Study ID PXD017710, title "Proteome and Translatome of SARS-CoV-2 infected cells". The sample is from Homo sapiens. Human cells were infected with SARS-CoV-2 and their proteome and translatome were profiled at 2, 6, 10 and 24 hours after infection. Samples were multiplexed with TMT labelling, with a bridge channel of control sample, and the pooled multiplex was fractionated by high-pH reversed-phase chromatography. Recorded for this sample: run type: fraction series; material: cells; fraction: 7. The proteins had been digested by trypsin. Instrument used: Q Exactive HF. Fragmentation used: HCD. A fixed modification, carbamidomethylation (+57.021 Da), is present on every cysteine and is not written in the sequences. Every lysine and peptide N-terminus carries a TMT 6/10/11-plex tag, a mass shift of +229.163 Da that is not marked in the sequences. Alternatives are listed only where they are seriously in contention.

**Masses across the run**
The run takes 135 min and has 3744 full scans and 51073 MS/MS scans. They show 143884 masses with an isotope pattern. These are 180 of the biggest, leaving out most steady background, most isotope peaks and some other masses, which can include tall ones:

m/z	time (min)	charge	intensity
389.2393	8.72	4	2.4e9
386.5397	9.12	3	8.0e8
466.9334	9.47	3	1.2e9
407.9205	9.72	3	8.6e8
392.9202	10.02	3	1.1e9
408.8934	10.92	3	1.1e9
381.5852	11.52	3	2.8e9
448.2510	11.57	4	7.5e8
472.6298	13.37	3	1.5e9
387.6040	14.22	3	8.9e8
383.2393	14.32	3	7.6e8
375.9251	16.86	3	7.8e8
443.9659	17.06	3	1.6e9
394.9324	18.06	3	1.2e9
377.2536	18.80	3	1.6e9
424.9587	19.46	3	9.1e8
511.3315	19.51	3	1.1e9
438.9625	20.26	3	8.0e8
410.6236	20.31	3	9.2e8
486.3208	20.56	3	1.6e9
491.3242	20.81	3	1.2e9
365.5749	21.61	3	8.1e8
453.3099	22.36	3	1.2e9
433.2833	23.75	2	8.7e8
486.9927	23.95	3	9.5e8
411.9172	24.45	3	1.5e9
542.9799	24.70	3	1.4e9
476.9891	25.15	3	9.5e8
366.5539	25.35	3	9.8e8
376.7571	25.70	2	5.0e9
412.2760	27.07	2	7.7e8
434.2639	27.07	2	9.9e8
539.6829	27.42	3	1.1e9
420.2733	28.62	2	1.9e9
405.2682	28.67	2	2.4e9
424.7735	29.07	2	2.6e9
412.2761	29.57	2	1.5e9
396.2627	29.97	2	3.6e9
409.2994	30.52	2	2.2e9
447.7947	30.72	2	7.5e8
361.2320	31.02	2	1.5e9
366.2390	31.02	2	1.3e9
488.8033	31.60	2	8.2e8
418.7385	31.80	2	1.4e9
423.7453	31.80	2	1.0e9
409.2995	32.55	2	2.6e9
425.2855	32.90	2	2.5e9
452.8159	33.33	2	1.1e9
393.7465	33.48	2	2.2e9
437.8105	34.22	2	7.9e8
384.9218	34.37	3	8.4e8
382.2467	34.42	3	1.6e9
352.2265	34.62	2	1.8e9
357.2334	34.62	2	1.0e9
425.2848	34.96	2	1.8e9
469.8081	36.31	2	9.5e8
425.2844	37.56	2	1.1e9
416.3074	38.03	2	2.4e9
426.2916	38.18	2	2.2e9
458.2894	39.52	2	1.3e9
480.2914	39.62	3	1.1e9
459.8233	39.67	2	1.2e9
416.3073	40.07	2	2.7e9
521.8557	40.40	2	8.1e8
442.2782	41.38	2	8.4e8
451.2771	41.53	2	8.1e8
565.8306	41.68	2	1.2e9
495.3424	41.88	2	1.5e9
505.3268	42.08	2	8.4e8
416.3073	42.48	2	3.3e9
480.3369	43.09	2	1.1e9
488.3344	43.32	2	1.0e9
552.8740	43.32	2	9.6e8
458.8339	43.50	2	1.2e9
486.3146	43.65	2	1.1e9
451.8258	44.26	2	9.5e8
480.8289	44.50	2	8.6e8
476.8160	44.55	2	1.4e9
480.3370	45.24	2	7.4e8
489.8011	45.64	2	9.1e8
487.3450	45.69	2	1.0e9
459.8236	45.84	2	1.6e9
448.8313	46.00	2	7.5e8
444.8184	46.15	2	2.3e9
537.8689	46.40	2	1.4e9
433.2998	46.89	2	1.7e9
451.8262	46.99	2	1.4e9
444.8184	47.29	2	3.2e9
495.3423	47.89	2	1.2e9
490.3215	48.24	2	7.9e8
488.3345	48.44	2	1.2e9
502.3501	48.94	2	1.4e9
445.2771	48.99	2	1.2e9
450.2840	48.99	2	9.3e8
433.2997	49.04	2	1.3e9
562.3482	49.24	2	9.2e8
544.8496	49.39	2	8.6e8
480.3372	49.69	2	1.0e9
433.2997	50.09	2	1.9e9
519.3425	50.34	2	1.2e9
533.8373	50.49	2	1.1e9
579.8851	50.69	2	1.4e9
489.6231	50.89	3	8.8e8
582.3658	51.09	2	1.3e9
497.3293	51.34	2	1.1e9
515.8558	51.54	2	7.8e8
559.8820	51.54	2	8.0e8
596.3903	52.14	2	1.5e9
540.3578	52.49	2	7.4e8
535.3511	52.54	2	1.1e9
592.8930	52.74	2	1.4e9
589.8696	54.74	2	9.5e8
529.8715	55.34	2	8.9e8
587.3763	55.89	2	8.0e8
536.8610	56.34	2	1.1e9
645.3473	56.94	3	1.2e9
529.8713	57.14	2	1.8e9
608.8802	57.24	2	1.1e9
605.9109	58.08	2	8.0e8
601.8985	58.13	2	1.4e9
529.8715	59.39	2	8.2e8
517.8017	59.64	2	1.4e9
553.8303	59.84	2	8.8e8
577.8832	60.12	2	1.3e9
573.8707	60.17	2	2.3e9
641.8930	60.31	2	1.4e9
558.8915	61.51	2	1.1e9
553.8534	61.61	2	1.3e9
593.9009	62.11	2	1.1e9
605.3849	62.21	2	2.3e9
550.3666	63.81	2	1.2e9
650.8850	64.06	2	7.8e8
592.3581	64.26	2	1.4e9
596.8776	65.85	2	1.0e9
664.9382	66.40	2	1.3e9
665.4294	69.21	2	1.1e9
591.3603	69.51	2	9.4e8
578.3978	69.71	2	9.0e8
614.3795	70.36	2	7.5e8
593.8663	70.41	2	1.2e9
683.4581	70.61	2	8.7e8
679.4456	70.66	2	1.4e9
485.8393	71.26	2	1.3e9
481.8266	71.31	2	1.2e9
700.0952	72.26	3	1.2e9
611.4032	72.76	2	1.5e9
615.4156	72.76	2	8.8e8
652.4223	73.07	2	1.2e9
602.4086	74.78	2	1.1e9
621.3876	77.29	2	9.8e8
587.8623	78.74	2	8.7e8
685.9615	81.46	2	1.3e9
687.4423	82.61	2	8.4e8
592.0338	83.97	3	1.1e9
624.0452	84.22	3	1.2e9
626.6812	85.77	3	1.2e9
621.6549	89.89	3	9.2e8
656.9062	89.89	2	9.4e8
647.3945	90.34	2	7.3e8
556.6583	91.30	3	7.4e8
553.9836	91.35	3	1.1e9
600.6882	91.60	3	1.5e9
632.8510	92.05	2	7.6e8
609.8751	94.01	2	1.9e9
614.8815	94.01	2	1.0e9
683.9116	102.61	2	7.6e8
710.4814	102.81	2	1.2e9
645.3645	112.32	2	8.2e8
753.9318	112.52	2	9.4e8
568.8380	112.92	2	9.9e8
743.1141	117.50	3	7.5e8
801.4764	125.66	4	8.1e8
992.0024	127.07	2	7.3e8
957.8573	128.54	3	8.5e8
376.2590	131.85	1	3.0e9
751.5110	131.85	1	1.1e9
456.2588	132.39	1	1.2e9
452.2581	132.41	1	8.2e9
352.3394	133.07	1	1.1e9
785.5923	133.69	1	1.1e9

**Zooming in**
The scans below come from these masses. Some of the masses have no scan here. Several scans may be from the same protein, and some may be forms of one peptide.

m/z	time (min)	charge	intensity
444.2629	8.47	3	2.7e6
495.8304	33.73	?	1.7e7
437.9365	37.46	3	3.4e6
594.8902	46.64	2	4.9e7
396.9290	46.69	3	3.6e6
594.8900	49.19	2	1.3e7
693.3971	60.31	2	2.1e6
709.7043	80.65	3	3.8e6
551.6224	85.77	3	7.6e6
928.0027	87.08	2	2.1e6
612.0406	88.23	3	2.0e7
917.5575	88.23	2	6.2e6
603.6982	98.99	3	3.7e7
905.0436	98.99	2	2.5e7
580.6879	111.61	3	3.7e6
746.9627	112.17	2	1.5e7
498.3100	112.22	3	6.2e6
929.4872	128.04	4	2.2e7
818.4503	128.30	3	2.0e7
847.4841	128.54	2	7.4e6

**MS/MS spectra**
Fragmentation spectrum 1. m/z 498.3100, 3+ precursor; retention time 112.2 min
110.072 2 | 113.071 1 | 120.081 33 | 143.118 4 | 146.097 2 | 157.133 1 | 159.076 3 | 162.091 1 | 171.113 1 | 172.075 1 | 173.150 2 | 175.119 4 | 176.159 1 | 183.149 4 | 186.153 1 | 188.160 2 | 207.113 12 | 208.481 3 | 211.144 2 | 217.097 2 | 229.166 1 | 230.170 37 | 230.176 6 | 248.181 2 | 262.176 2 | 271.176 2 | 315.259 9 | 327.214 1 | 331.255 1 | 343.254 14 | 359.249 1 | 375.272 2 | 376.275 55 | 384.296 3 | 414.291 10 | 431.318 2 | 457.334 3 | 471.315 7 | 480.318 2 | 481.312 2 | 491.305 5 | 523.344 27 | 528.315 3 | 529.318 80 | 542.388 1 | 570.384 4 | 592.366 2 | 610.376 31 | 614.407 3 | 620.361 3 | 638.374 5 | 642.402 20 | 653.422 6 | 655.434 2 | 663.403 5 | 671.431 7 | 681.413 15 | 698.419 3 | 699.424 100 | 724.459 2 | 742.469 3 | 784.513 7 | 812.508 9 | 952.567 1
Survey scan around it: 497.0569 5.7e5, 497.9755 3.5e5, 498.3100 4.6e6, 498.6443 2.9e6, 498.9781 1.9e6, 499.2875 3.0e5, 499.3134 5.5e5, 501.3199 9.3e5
What each peak is: immonium F at 120.081, internal-LG-CO at 143.118, internal-AS at 159.076, internal-LG at 171.113, cleaved tag at 230.170, y2(2+) at 262.176, a1 at 315.259, b1 at 343.254, y1-NH3 at 359.249, y1 at 376.275, b2 at 414.291, y2 at 523.344, b3 at 529.318, y3-H2O at 592.366, y3 at 610.376, a4 at 614.407, b4 at 642.402, y4-H2O at 663.403, a5 at 671.431, y4 at 681.413, b5 at 699.424, a6 at 784.513, b6 at 812.508, b8-H2O at 952.567
Assignment: IADLGLASFK
Chance of being right: 0.99
Not ruled out: n/a
Protein: Receptor-interacting serine/threonine-protein kinase 1 (RIPK1, Q13546)

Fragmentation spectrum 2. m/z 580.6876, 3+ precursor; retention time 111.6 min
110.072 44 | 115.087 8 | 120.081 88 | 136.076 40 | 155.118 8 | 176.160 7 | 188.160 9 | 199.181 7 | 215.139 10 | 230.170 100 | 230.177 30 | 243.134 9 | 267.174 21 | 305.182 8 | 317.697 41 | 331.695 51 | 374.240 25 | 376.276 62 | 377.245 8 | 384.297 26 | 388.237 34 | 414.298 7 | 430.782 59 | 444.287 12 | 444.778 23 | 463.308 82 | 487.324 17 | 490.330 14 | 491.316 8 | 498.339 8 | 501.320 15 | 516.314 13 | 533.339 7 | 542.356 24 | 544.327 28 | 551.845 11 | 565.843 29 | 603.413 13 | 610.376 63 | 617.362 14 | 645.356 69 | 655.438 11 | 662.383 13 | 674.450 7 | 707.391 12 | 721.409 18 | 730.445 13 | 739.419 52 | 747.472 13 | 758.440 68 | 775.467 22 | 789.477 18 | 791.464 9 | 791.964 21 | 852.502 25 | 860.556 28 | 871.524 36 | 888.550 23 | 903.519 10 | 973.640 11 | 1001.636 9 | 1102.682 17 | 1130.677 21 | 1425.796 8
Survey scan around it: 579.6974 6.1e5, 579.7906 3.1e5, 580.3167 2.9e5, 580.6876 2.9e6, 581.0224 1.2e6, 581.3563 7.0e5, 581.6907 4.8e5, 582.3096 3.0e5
What each peak is: immonium F at 120.081, internal-EL-CO at 215.139, cleaved tag at 230.170, internal-EL at 243.134, b2(2+) at 267.174, b3(2+) at 331.695, y1 at 376.276, b4(2+) at 388.237, b5(2+) at 444.778, y2 at 463.308, b6(2+) at 501.320, b2-NH3 at 516.314, b2 at 533.339, b7(2+) at 565.843, y3 at 610.376, b3-NH3 at 645.356, b3 at 662.383, y4-H2O at 721.409, y4 at 739.419, a4 at 747.472, b4-NH3 at 758.440, b4 at 775.467, y5 at 852.502, a5 at 860.556, b5-NH3 at 871.524, b5 at 888.550, a6 at 973.640, b6 at 1001.636, a7 at 1102.682, b7 at 1130.677
Assignment: FRELIIEFSK
Chance of being right: 0.99
Not ruled out: n/a
Protein: Epidermal growth factor receptor (EGFR, P00533)

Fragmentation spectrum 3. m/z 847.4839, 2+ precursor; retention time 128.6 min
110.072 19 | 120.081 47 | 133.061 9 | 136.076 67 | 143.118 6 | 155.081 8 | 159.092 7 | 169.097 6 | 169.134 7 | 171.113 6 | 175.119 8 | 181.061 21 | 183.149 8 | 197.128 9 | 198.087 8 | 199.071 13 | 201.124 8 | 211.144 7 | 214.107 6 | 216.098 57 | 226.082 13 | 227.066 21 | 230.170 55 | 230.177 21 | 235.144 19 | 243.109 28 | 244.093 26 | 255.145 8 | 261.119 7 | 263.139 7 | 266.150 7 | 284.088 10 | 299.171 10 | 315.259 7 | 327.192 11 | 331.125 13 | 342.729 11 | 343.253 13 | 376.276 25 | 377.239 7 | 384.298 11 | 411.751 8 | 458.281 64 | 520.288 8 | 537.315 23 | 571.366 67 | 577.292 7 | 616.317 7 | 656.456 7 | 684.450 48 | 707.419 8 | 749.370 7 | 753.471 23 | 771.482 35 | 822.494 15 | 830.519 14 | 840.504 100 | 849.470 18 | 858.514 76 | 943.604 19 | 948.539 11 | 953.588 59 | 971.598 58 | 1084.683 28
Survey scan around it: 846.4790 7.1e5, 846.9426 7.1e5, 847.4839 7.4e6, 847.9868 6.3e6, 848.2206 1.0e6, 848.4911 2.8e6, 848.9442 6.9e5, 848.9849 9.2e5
What each peak is: y1 at 133.061, immonium Y at 136.076, internal-SQ-H2O at 198.087, internal-LS at 201.124, internal-SQ at 216.098, cleaved tag at 230.170, internal-YV-CO at 235.144, y2-H2O at 243.109, y2-NH3 at 244.093, y2 at 261.119, internal-YV at 263.139, a1 at 315.259, y3-NH3 at 331.125, b1 at 343.253, b2 at 458.281, b3 at 571.366, a4 at 656.456, b4 at 684.450, b5-H2O at 753.471, b5 at 771.482, a6 at 830.519, b6-H2O at 840.504, b6 at 858.514, a7 at 943.604, b7-H2O at 953.588, b7 at 971.598, b8 at 1084.683
Assignment: IDLLSSLIYVSQN
Chance of being right: 0.99
Not ruled out: n/a
Protein: Receptor-interacting serine/threonine-protein kinase 1 (RIPK1, Q13546)

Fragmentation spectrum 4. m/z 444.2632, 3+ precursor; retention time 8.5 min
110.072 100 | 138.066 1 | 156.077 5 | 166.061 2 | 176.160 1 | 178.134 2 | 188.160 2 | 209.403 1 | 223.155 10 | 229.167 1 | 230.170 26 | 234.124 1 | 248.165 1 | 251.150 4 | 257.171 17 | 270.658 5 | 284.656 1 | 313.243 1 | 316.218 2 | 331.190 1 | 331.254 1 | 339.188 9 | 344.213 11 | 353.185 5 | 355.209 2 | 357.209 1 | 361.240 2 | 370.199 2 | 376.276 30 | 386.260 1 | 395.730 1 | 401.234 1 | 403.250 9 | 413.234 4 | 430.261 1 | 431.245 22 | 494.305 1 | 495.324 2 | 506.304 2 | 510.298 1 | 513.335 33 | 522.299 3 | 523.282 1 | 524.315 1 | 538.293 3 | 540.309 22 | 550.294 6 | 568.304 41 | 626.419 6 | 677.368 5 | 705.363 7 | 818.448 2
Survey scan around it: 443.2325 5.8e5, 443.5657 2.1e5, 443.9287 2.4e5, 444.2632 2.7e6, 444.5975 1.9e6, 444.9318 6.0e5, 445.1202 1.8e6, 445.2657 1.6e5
What each peak is: immonium H at 110.072, internal-HI-CO at 223.155, cleaved tag at 230.170, internal-HI at 251.150, y2(2+) at 257.171, b3(2+) at 284.656, a1 at 316.218, b1 at 344.213, b4(2+) at 353.185, y1 at 376.276, a2 at 403.250, b2-H2O at 413.234, b2 at 431.245, y2-H2O at 495.324, y2 at 513.335, a3 at 540.309, b3-H2O at 550.294, b3 at 568.304, y3 at 626.419, a4 at 677.368, b4 at 705.363, b5 at 818.448
Assignment: NSHHIHK
Chance of being right: 0.99
Not ruled out: n/a
Protein: Wings apart-like protein homolog (WAPL, Q7Z5K2)

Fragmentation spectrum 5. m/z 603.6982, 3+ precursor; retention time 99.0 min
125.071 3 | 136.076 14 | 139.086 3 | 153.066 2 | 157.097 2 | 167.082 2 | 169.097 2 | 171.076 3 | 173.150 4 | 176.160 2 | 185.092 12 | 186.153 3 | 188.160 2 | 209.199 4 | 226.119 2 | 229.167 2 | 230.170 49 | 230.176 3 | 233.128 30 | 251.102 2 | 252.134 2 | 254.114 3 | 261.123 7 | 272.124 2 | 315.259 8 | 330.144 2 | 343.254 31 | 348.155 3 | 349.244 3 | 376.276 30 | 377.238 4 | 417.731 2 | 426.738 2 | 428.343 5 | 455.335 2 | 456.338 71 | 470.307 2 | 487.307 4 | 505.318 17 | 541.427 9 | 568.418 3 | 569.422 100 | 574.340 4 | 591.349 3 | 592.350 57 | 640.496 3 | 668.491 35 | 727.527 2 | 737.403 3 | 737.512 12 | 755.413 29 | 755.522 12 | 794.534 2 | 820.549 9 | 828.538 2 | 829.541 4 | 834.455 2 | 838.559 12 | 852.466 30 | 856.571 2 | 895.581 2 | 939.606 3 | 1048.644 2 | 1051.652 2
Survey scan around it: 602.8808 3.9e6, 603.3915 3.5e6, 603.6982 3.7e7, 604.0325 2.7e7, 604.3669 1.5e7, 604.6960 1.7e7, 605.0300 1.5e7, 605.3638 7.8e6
What each peak is: immonium Y at 136.076, cleaved tag at 230.170, internal-PY-CO at 233.128, internal-YS at 251.102, internal-PY at 261.123, a1 at 315.259, internal-PYS-H2O at 330.144, b1 at 343.254, internal-PYS at 348.155, y1 at 376.276, y5-H2O(2+) at 417.731, y5(2+) at 426.738, a2 at 428.343, b2 at 456.338, y2-H2O at 487.307, y2 at 505.318, a3 at 541.427, b3 at 569.422, y3-H2O at 574.340, y3 at 592.350, a4 at 640.496, b4 at 668.491, a5 at 727.527, y4-H2O at 737.403, b5-H2O at 737.512, y4 at 755.413, b5 at 755.522, y5-H2O at 834.455, b6-H2O at 838.559, y5 at 852.466, b6 at 856.571, b7-H2O at 939.606
Assignment: LLIVSTTPYSEK
Chance of being right: 0.99
Not ruled out: n/a
Protein: RuvB-like 2 (RUVBL2, Q9Y230)

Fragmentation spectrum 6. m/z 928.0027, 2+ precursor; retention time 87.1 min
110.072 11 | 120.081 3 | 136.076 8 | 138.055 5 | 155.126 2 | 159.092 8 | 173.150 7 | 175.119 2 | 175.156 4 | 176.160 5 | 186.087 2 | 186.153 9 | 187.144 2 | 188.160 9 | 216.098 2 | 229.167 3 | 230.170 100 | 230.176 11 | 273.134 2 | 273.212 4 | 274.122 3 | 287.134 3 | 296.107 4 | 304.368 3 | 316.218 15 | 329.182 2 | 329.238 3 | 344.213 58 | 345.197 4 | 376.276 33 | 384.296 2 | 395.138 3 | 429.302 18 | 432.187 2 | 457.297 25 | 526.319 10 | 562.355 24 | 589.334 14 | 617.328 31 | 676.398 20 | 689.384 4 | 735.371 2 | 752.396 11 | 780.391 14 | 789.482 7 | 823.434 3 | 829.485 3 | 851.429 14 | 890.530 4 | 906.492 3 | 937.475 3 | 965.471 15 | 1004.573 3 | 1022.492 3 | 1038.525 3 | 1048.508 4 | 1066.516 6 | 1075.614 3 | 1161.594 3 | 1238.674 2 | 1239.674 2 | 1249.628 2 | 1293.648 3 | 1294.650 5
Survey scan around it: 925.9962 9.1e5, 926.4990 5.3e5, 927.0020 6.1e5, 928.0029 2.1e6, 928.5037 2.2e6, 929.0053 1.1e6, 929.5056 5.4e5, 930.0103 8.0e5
What each peak is: immonium Y at 136.076, immonium W at 159.092, internal-AN at 186.087, internal-NT at 216.098, cleaved tag at 230.170, internal-LC at 274.122, internal-ANT at 287.134, a1 at 316.218, internal-NTI at 329.182, b1 at 344.213, y1 at 376.276, internal-CYA at 395.138, a2 at 429.302, b2 at 457.297, y2 at 562.355, a3 at 589.334, b3 at 617.328, y3 at 676.398, a4 at 752.396, b4 at 780.391, y4 at 789.482, a5 at 823.434, b5 at 851.429, y5 at 890.530, a6 at 937.475, b6 at 965.471, y6 at 1004.573, a7 at 1038.525, b7-H2O at 1048.508, b7 at 1066.516, y7 at 1075.614, b8-H2O at 1161.594, y8 at 1238.674, y8 M+1 at 1239.674, b9 at 1293.648
Assignment: NLCYANTINWK
Chance of being right: 0.99
Not ruled out: n/a
Protein: Epidermal growth factor receptor (EGFR, P00533)

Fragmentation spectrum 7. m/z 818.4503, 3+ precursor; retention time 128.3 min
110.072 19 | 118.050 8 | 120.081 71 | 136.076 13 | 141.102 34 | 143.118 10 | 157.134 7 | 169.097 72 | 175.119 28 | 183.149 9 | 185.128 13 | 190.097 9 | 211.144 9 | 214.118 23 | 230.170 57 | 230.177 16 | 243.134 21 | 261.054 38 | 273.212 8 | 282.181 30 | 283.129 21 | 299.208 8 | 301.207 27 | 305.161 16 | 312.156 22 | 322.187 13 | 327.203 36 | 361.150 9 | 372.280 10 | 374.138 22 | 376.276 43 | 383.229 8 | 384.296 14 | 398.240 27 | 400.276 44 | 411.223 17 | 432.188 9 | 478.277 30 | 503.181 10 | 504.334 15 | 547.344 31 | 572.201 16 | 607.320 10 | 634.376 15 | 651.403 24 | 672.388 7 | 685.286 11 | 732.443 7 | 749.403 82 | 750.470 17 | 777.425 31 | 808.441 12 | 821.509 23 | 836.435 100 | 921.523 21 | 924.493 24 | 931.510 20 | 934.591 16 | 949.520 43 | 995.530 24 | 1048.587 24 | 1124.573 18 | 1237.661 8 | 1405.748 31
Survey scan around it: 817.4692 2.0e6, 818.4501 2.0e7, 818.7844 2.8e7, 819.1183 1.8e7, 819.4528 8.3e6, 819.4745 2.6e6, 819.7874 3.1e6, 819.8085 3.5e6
What each peak is: immonium F at 120.081, internal-PA-CO at 141.102, internal-AL-CO at 157.134, internal-PA at 169.097, y1 at 175.119, internal-AL at 185.128, cleaved tag at 230.170, internal-LE at 243.134, a1 at 273.212, internal-PAL at 282.181, b1 at 301.207, y2-NH3 at 305.161, y2 at 322.187, a2 at 372.280, b2 at 400.276, internal-PALE at 411.223, y4 at 478.277, b3 at 547.344, y5 at 607.320, b4 at 634.376, b5 at 749.403, y7 at 777.425, a6 at 808.441, b6 at 836.435, a7 at 921.523, y8 at 924.493, b7-H2O at 931.510, b7 at 949.520, y9 at 995.530, b8 at 1048.587, y10 at 1124.573, y11 at 1237.661, y13 at 1405.748
Assignment: AVFSDSLVPALEAFGLEGVFR
Chance of being right: 0.99
Not ruled out: n/a
Protein: 2',5'-phosphodiesterase 12 (PDE12, Q6L8Q7)

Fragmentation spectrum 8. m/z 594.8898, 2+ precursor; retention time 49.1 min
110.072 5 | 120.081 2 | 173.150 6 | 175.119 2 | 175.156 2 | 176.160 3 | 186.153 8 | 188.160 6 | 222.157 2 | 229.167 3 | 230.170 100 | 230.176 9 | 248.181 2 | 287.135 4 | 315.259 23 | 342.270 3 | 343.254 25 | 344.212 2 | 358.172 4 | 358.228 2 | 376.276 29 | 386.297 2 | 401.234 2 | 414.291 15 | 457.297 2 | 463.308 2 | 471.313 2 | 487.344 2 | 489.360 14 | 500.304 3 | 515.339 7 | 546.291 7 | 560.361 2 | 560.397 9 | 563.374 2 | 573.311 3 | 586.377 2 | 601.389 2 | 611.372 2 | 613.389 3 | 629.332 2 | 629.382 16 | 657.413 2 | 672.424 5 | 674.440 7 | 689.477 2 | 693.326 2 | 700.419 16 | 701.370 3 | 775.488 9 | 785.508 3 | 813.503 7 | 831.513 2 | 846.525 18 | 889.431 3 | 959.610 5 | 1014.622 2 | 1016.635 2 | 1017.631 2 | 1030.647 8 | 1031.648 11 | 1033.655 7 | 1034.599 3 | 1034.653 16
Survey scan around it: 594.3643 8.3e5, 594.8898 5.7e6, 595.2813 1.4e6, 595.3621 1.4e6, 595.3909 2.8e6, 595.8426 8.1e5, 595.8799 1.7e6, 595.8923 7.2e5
What each peak is: cleaved tag at 230.170, internal-ATN at 287.135, a1 at 315.259, b1 at 343.254, internal-ATNA at 358.172, y1 at 376.276, a2 at 386.297, b2 at 414.291, a3 at 487.344, y2 at 489.360, b3 at 515.339, y3 at 560.397, prec-NH3(2+) at 586.377, a4 at 601.389, b4-H2O at 611.372, b4 at 629.382, y4-NH3 at 657.413, a5 at 672.424, y4 at 674.440, b5 at 700.419, y5 at 775.488, a6 at 785.508, b6 at 813.503, y6 at 846.525
Assignment: IATNALK
Chance of being right: 0.99
Not ruled out: n/a
Protein: 2',5'-phosphodiesterase 12 (PDE12, Q6L8Q7)
Probably mixed in: MGQM(+15.99)AMGGAMGINNR (3+, m/z 595.28): y1 at 175.119, b3 at 546.291, y5 at 573.311, b4 at 693.326, y9 at 889.431

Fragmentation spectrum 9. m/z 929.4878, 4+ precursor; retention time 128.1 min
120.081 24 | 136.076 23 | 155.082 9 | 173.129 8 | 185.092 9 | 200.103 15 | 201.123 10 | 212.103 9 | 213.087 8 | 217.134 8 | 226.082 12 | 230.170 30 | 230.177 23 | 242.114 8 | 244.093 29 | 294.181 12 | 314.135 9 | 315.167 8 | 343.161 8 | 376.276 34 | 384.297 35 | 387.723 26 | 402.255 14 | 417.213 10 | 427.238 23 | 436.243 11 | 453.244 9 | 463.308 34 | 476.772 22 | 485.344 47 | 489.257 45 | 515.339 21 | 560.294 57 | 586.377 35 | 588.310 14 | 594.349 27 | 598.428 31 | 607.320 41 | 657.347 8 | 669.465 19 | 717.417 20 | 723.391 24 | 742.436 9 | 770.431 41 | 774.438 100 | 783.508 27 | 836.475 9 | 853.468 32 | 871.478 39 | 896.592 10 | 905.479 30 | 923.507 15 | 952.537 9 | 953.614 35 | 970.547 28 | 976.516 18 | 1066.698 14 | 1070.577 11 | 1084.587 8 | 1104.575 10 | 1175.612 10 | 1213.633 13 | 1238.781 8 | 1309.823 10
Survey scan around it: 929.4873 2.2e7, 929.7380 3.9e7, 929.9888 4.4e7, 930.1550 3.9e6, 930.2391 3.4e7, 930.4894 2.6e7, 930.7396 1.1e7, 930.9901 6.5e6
What each peak is: immonium F at 120.081, cleaved tag at 230.170, internal-PDT at 314.135, y1 at 376.276, b2 at 402.255, internal-PFTA at 417.213, y2 at 463.308, b3 at 515.339, b4 at 586.377, y3 at 594.349, b5 at 717.417, y4 at 723.391, b6 at 774.438, y5 at 836.475, b7 at 905.479, y6 at 923.507, b8 at 976.516, y7 at 1070.577, b9 at 1104.575, b10 at 1175.612
Assignment: TAIAMGMAQALGPDTPFTAIAGSEIFSLEMSK
Chance of being right: 0.99
Not ruled out: n/a
Protein: RuvB-like 2 (RUVBL2, Q9Y230)

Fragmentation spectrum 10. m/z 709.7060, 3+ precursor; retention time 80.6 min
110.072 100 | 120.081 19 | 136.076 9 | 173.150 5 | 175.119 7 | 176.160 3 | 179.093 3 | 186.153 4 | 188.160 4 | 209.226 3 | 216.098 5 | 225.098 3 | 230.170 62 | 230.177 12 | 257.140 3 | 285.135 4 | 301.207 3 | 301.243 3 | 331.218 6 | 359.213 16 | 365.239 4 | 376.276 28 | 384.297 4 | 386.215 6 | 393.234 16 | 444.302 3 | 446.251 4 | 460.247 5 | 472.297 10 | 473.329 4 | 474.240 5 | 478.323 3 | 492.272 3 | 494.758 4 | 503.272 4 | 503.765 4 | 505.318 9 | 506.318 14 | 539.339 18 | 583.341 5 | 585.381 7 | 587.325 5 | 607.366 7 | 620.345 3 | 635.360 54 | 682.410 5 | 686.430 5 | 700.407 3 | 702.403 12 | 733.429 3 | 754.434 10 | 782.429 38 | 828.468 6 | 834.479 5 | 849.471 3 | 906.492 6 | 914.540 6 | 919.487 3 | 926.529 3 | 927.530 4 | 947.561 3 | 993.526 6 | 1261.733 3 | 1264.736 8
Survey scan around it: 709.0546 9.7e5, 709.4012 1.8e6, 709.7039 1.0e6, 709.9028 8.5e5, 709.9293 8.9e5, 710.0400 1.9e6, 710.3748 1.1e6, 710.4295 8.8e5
What each peak is: immonium H at 110.072, immonium F at 120.081, immonium Y at 136.076, internal-SQ at 216.098, internal-HS at 225.098, cleaved tag at 230.170, internal-FH-CO at 257.140, internal-FH at 285.135, a1 at 365.239, y1 at 376.276, b1 at 393.234, b5(2+) at 460.247, a2 at 478.323, b6-H2O(2+) at 494.758, b6(2+) at 503.765, b2 at 506.318, y2 at 539.339, a3 at 607.366, b3 at 635.360, y3 at 702.403, a4 at 754.434, b4 at 782.429, y4 at 849.471, y5 at 906.492, b5 at 919.487, y6 at 993.526
Assignment: YIEFHSQSGFYYK
Chance of being right: 0.99
Not ruled out: n/a
Protein: Nucleolar protein 10 (NOL10, Q9BSC4)

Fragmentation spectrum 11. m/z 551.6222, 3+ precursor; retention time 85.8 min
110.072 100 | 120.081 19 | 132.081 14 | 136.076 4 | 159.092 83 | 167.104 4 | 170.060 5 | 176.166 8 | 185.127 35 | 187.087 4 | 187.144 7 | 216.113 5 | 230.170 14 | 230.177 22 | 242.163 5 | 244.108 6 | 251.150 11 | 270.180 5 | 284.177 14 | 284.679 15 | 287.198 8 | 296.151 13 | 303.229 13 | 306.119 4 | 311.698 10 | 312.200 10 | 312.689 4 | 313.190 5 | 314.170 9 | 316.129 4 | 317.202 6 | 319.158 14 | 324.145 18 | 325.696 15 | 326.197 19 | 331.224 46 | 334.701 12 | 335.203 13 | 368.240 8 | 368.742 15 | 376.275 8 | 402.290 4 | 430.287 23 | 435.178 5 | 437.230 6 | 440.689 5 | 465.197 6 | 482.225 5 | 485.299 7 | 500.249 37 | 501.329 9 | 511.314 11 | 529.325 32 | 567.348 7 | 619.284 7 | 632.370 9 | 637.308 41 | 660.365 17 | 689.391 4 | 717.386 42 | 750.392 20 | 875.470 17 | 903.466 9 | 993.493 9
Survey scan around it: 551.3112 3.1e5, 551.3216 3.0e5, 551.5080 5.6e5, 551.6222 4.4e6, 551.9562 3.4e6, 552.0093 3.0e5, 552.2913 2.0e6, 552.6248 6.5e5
What each peak is: no assignments
Assignment: no confident match

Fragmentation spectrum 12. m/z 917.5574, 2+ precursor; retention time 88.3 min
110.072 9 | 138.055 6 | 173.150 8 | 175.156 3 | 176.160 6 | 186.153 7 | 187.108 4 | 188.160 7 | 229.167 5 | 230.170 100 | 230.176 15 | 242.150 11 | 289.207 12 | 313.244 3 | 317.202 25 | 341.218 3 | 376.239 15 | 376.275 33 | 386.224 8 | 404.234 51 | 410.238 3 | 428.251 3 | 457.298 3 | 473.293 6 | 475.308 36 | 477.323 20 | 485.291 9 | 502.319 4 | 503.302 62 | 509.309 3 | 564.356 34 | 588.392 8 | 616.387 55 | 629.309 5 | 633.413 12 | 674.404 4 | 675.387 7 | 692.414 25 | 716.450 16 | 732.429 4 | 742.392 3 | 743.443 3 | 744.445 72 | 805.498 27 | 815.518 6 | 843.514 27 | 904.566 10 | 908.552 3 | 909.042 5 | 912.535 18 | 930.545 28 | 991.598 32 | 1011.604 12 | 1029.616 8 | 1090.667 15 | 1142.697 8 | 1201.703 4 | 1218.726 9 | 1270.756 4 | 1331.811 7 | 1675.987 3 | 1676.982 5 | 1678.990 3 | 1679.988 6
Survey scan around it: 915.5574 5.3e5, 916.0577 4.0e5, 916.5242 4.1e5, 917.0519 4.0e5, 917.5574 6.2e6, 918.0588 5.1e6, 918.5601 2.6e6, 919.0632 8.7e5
What each peak is: internal-SV at 187.108, cleaved tag at 230.170, internal-LQ at 242.150, a1 at 289.207, b1 at 317.202, internal-VLQ at 341.218, a2 at 376.239, y1 at 376.275, b2-H2O at 386.224, b2 at 404.234, internal-SVLQ at 428.251, a3 at 475.308, y2 at 477.323, b3-H2O at 485.291, b3 at 503.302, y3 at 564.356, a4 at 588.392, b4 at 616.387, y4-H2O at 674.404, y4-NH3 at 675.387, y4 at 692.414, a5 at 716.450, b5 at 744.445, y5 at 805.498, a6 at 815.518, b6 at 843.514, y6 at 904.566, prec-H2O(2+) at 908.552, prec-NH3(2+) at 909.042, b7-H2O at 912.535, b7 at 930.545, y7 at 991.598, b8-H2O at 1011.604, b8 at 1029.616, y8 at 1090.667, b9 at 1142.697, y9-NH3 at 1201.703, y9 at 1218.726, b10 at 1270.756, y10 at 1331.811
Assignment: SSVLQVSVLQSTK
Chance of being right: 0.99
Not ruled out: n/a
Protein: 2',5'-phosphodiesterase 12 (PDE12, Q6L8Q7)

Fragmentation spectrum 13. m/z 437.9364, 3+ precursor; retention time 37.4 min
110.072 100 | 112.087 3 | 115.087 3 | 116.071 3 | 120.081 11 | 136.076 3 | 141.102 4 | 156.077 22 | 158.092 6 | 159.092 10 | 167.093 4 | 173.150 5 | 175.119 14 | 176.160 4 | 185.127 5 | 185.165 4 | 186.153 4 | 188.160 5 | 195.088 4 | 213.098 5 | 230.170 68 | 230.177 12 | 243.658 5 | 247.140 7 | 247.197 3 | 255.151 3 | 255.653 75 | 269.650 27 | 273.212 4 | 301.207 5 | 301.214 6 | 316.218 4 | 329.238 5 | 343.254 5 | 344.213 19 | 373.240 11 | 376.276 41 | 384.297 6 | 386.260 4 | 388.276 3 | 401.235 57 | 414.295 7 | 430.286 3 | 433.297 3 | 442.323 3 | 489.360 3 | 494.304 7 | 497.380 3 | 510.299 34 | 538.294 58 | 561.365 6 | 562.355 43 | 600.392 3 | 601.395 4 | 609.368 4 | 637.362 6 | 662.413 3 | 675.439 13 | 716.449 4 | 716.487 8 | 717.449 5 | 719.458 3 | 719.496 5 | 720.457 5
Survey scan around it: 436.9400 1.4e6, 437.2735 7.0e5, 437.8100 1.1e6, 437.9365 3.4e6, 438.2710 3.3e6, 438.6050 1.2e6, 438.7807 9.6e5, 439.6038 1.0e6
What each peak is: immonium H at 110.072, immonium W at 159.092, internal-GH-CO at 167.093, internal-GH at 195.088, cleaved tag at 230.170, b3(2+) at 269.650, a1 at 316.218, b1 at 344.213, a2 at 373.240, y1 at 376.276, b2 at 401.235, a3 at 510.299, b3 at 538.294, y2 at 562.355, a4 at 609.368, b4 at 637.362, y3 at 675.439
Assignment: NGHVIWK
Chance of being right: 0.99
Not ruled out: n/a
Protein: Translation initiation factor IF-2, mitochondrial (MTIF2, P46199)

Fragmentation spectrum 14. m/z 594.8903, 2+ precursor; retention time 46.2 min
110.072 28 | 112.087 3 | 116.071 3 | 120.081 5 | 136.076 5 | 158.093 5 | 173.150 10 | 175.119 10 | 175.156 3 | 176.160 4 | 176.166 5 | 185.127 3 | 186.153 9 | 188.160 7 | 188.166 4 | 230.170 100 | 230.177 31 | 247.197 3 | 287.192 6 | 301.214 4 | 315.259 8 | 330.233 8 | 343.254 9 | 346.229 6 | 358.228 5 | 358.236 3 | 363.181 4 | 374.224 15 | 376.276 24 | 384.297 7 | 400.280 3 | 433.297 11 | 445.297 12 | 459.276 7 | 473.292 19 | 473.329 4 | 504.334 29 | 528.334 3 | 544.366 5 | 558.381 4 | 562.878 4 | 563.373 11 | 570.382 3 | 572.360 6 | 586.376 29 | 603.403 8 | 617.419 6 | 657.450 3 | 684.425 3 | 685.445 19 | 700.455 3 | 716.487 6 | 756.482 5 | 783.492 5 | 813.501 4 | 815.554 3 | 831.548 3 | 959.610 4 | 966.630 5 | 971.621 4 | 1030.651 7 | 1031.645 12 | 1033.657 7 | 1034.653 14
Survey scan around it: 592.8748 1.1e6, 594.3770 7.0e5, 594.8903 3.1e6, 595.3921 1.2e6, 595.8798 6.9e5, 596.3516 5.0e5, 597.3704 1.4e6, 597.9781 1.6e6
What each peak is: cleaved tag at 230.170, b1 at 287.192, a2 at 346.229, b2 at 374.224, y1 at 376.276, y2 at 433.297, a3 at 445.297, b3 at 473.292, y3 at 504.334, a4 at 558.381, b4 at 586.376, y4 at 603.403, a5 at 657.450, b5 at 685.445, y5 at 716.487, b6 at 756.482, b7 at 813.501, y6 at 815.554
Assignment: GSVLVAGK
Chance of being right: 0.99
Not ruled out: n/a
Protein: Translation initiation factor IF-2, mitochondrial (MTIF2, P46199)

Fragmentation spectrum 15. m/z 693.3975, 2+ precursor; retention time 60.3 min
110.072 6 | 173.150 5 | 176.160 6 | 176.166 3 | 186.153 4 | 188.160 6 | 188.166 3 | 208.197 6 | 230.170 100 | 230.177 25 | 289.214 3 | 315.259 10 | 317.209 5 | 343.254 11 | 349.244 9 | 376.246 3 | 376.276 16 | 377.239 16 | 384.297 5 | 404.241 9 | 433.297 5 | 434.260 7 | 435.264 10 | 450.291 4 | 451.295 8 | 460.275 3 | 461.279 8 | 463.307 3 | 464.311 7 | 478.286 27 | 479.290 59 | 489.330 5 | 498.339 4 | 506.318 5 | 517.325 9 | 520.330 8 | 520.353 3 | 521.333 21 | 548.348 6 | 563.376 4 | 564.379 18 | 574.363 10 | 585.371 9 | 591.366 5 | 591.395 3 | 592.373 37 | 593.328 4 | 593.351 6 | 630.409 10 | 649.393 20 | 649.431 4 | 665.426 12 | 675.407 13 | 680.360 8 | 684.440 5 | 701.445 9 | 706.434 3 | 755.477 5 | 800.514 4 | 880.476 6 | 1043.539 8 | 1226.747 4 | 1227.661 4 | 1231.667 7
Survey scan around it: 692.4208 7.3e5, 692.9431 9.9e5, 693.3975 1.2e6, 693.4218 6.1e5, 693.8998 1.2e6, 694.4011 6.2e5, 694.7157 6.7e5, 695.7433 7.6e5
What each peak is: cleaved tag at 230.170, a1 at 315.259, b1 at 343.254, y1 at 376.276, y2 at 433.297, b2 at 506.318, y3 at 593.328, b3 at 593.351, y4 at 680.360, b4 at 706.434, y6 at 880.476, y7 at 1043.539
Assignment: IYSLSCGK
Chance of being right: 0.90
Not ruled out: n/a
Protein: Nucleolar protein 10 (NOL10, Q9BSC4)

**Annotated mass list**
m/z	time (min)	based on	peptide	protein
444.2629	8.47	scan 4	NSHHIHK	WAPL
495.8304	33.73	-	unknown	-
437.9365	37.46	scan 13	NGHVIWK	MTIF2
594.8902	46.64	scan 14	GSVLVAGK	MTIF2
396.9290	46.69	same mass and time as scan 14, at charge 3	GSVLVAGK	MTIF2
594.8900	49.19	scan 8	IATNALK	PDE12
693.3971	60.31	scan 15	IYSLSCGK	NOL10
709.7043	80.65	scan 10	YIEFHSQSGFYYK	NOL10
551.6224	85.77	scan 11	unknown	-
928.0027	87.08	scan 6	NLCYANTINWK	EGFR
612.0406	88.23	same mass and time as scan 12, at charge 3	SSVLQVSVLQSTK	PDE12
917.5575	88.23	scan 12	SSVLQVSVLQSTK	PDE12
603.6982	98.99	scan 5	LLIVSTTPYSEK	RUVBL2
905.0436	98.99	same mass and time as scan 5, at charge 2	LLIVSTTPYSEK	RUVBL2
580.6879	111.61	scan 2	FRELIIEFSK	EGFR
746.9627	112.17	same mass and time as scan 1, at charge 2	IADLGLASFK	RIPK1
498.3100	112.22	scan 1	IADLGLASFK	RIPK1
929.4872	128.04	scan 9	TAIAMGMAQALGPDTPFTAIAGSEIFSLEMSK	RUVBL2
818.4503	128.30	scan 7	AVFSDSLVPALEAFGLEGVFR	PDE12
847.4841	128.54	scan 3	IDLLSSLIYVSQN	RIPK1

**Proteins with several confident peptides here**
- Scans 1 and 3: 2 peptides of Receptor-interacting serine/threonine-protein kinase 1 (RIPK1, Q13546). These scans cover residues 154-163 and 659-671 of its 671 residues.
- Scans 2 and 6: 2 peptides of Epidermal growth factor receptor (EGFR, P00533). These scans cover residues 468-478 and 961-970 of its 1210 residues.
- Scans 5 and 9: 2 peptides of RuvB-like 2 (RUVBL2, Q9Y230). These scans cover residues 84-115 and 354-365 of its 463 residues.
- Scans 7, 8 and 12: 3 peptides of 2',5'-phosphodiesterase 12 (PDE12, Q6L8Q7). These scans cover residues 78-84, 355-375 and 432-444 of its 609 residues.
- Scans 10 and 15: 2 peptides of Nucleolar protein 10 (NOL10, Q9BSC4). These scans cover residues 11-18 and 118-130 of its 688 residues.
- Scans 13 and 14: 2 peptides of Translation initiation factor IF-2, mitochondrial (MTIF2, P46199). These scans cover residues 384-391 and 664-670 of its 727 residues.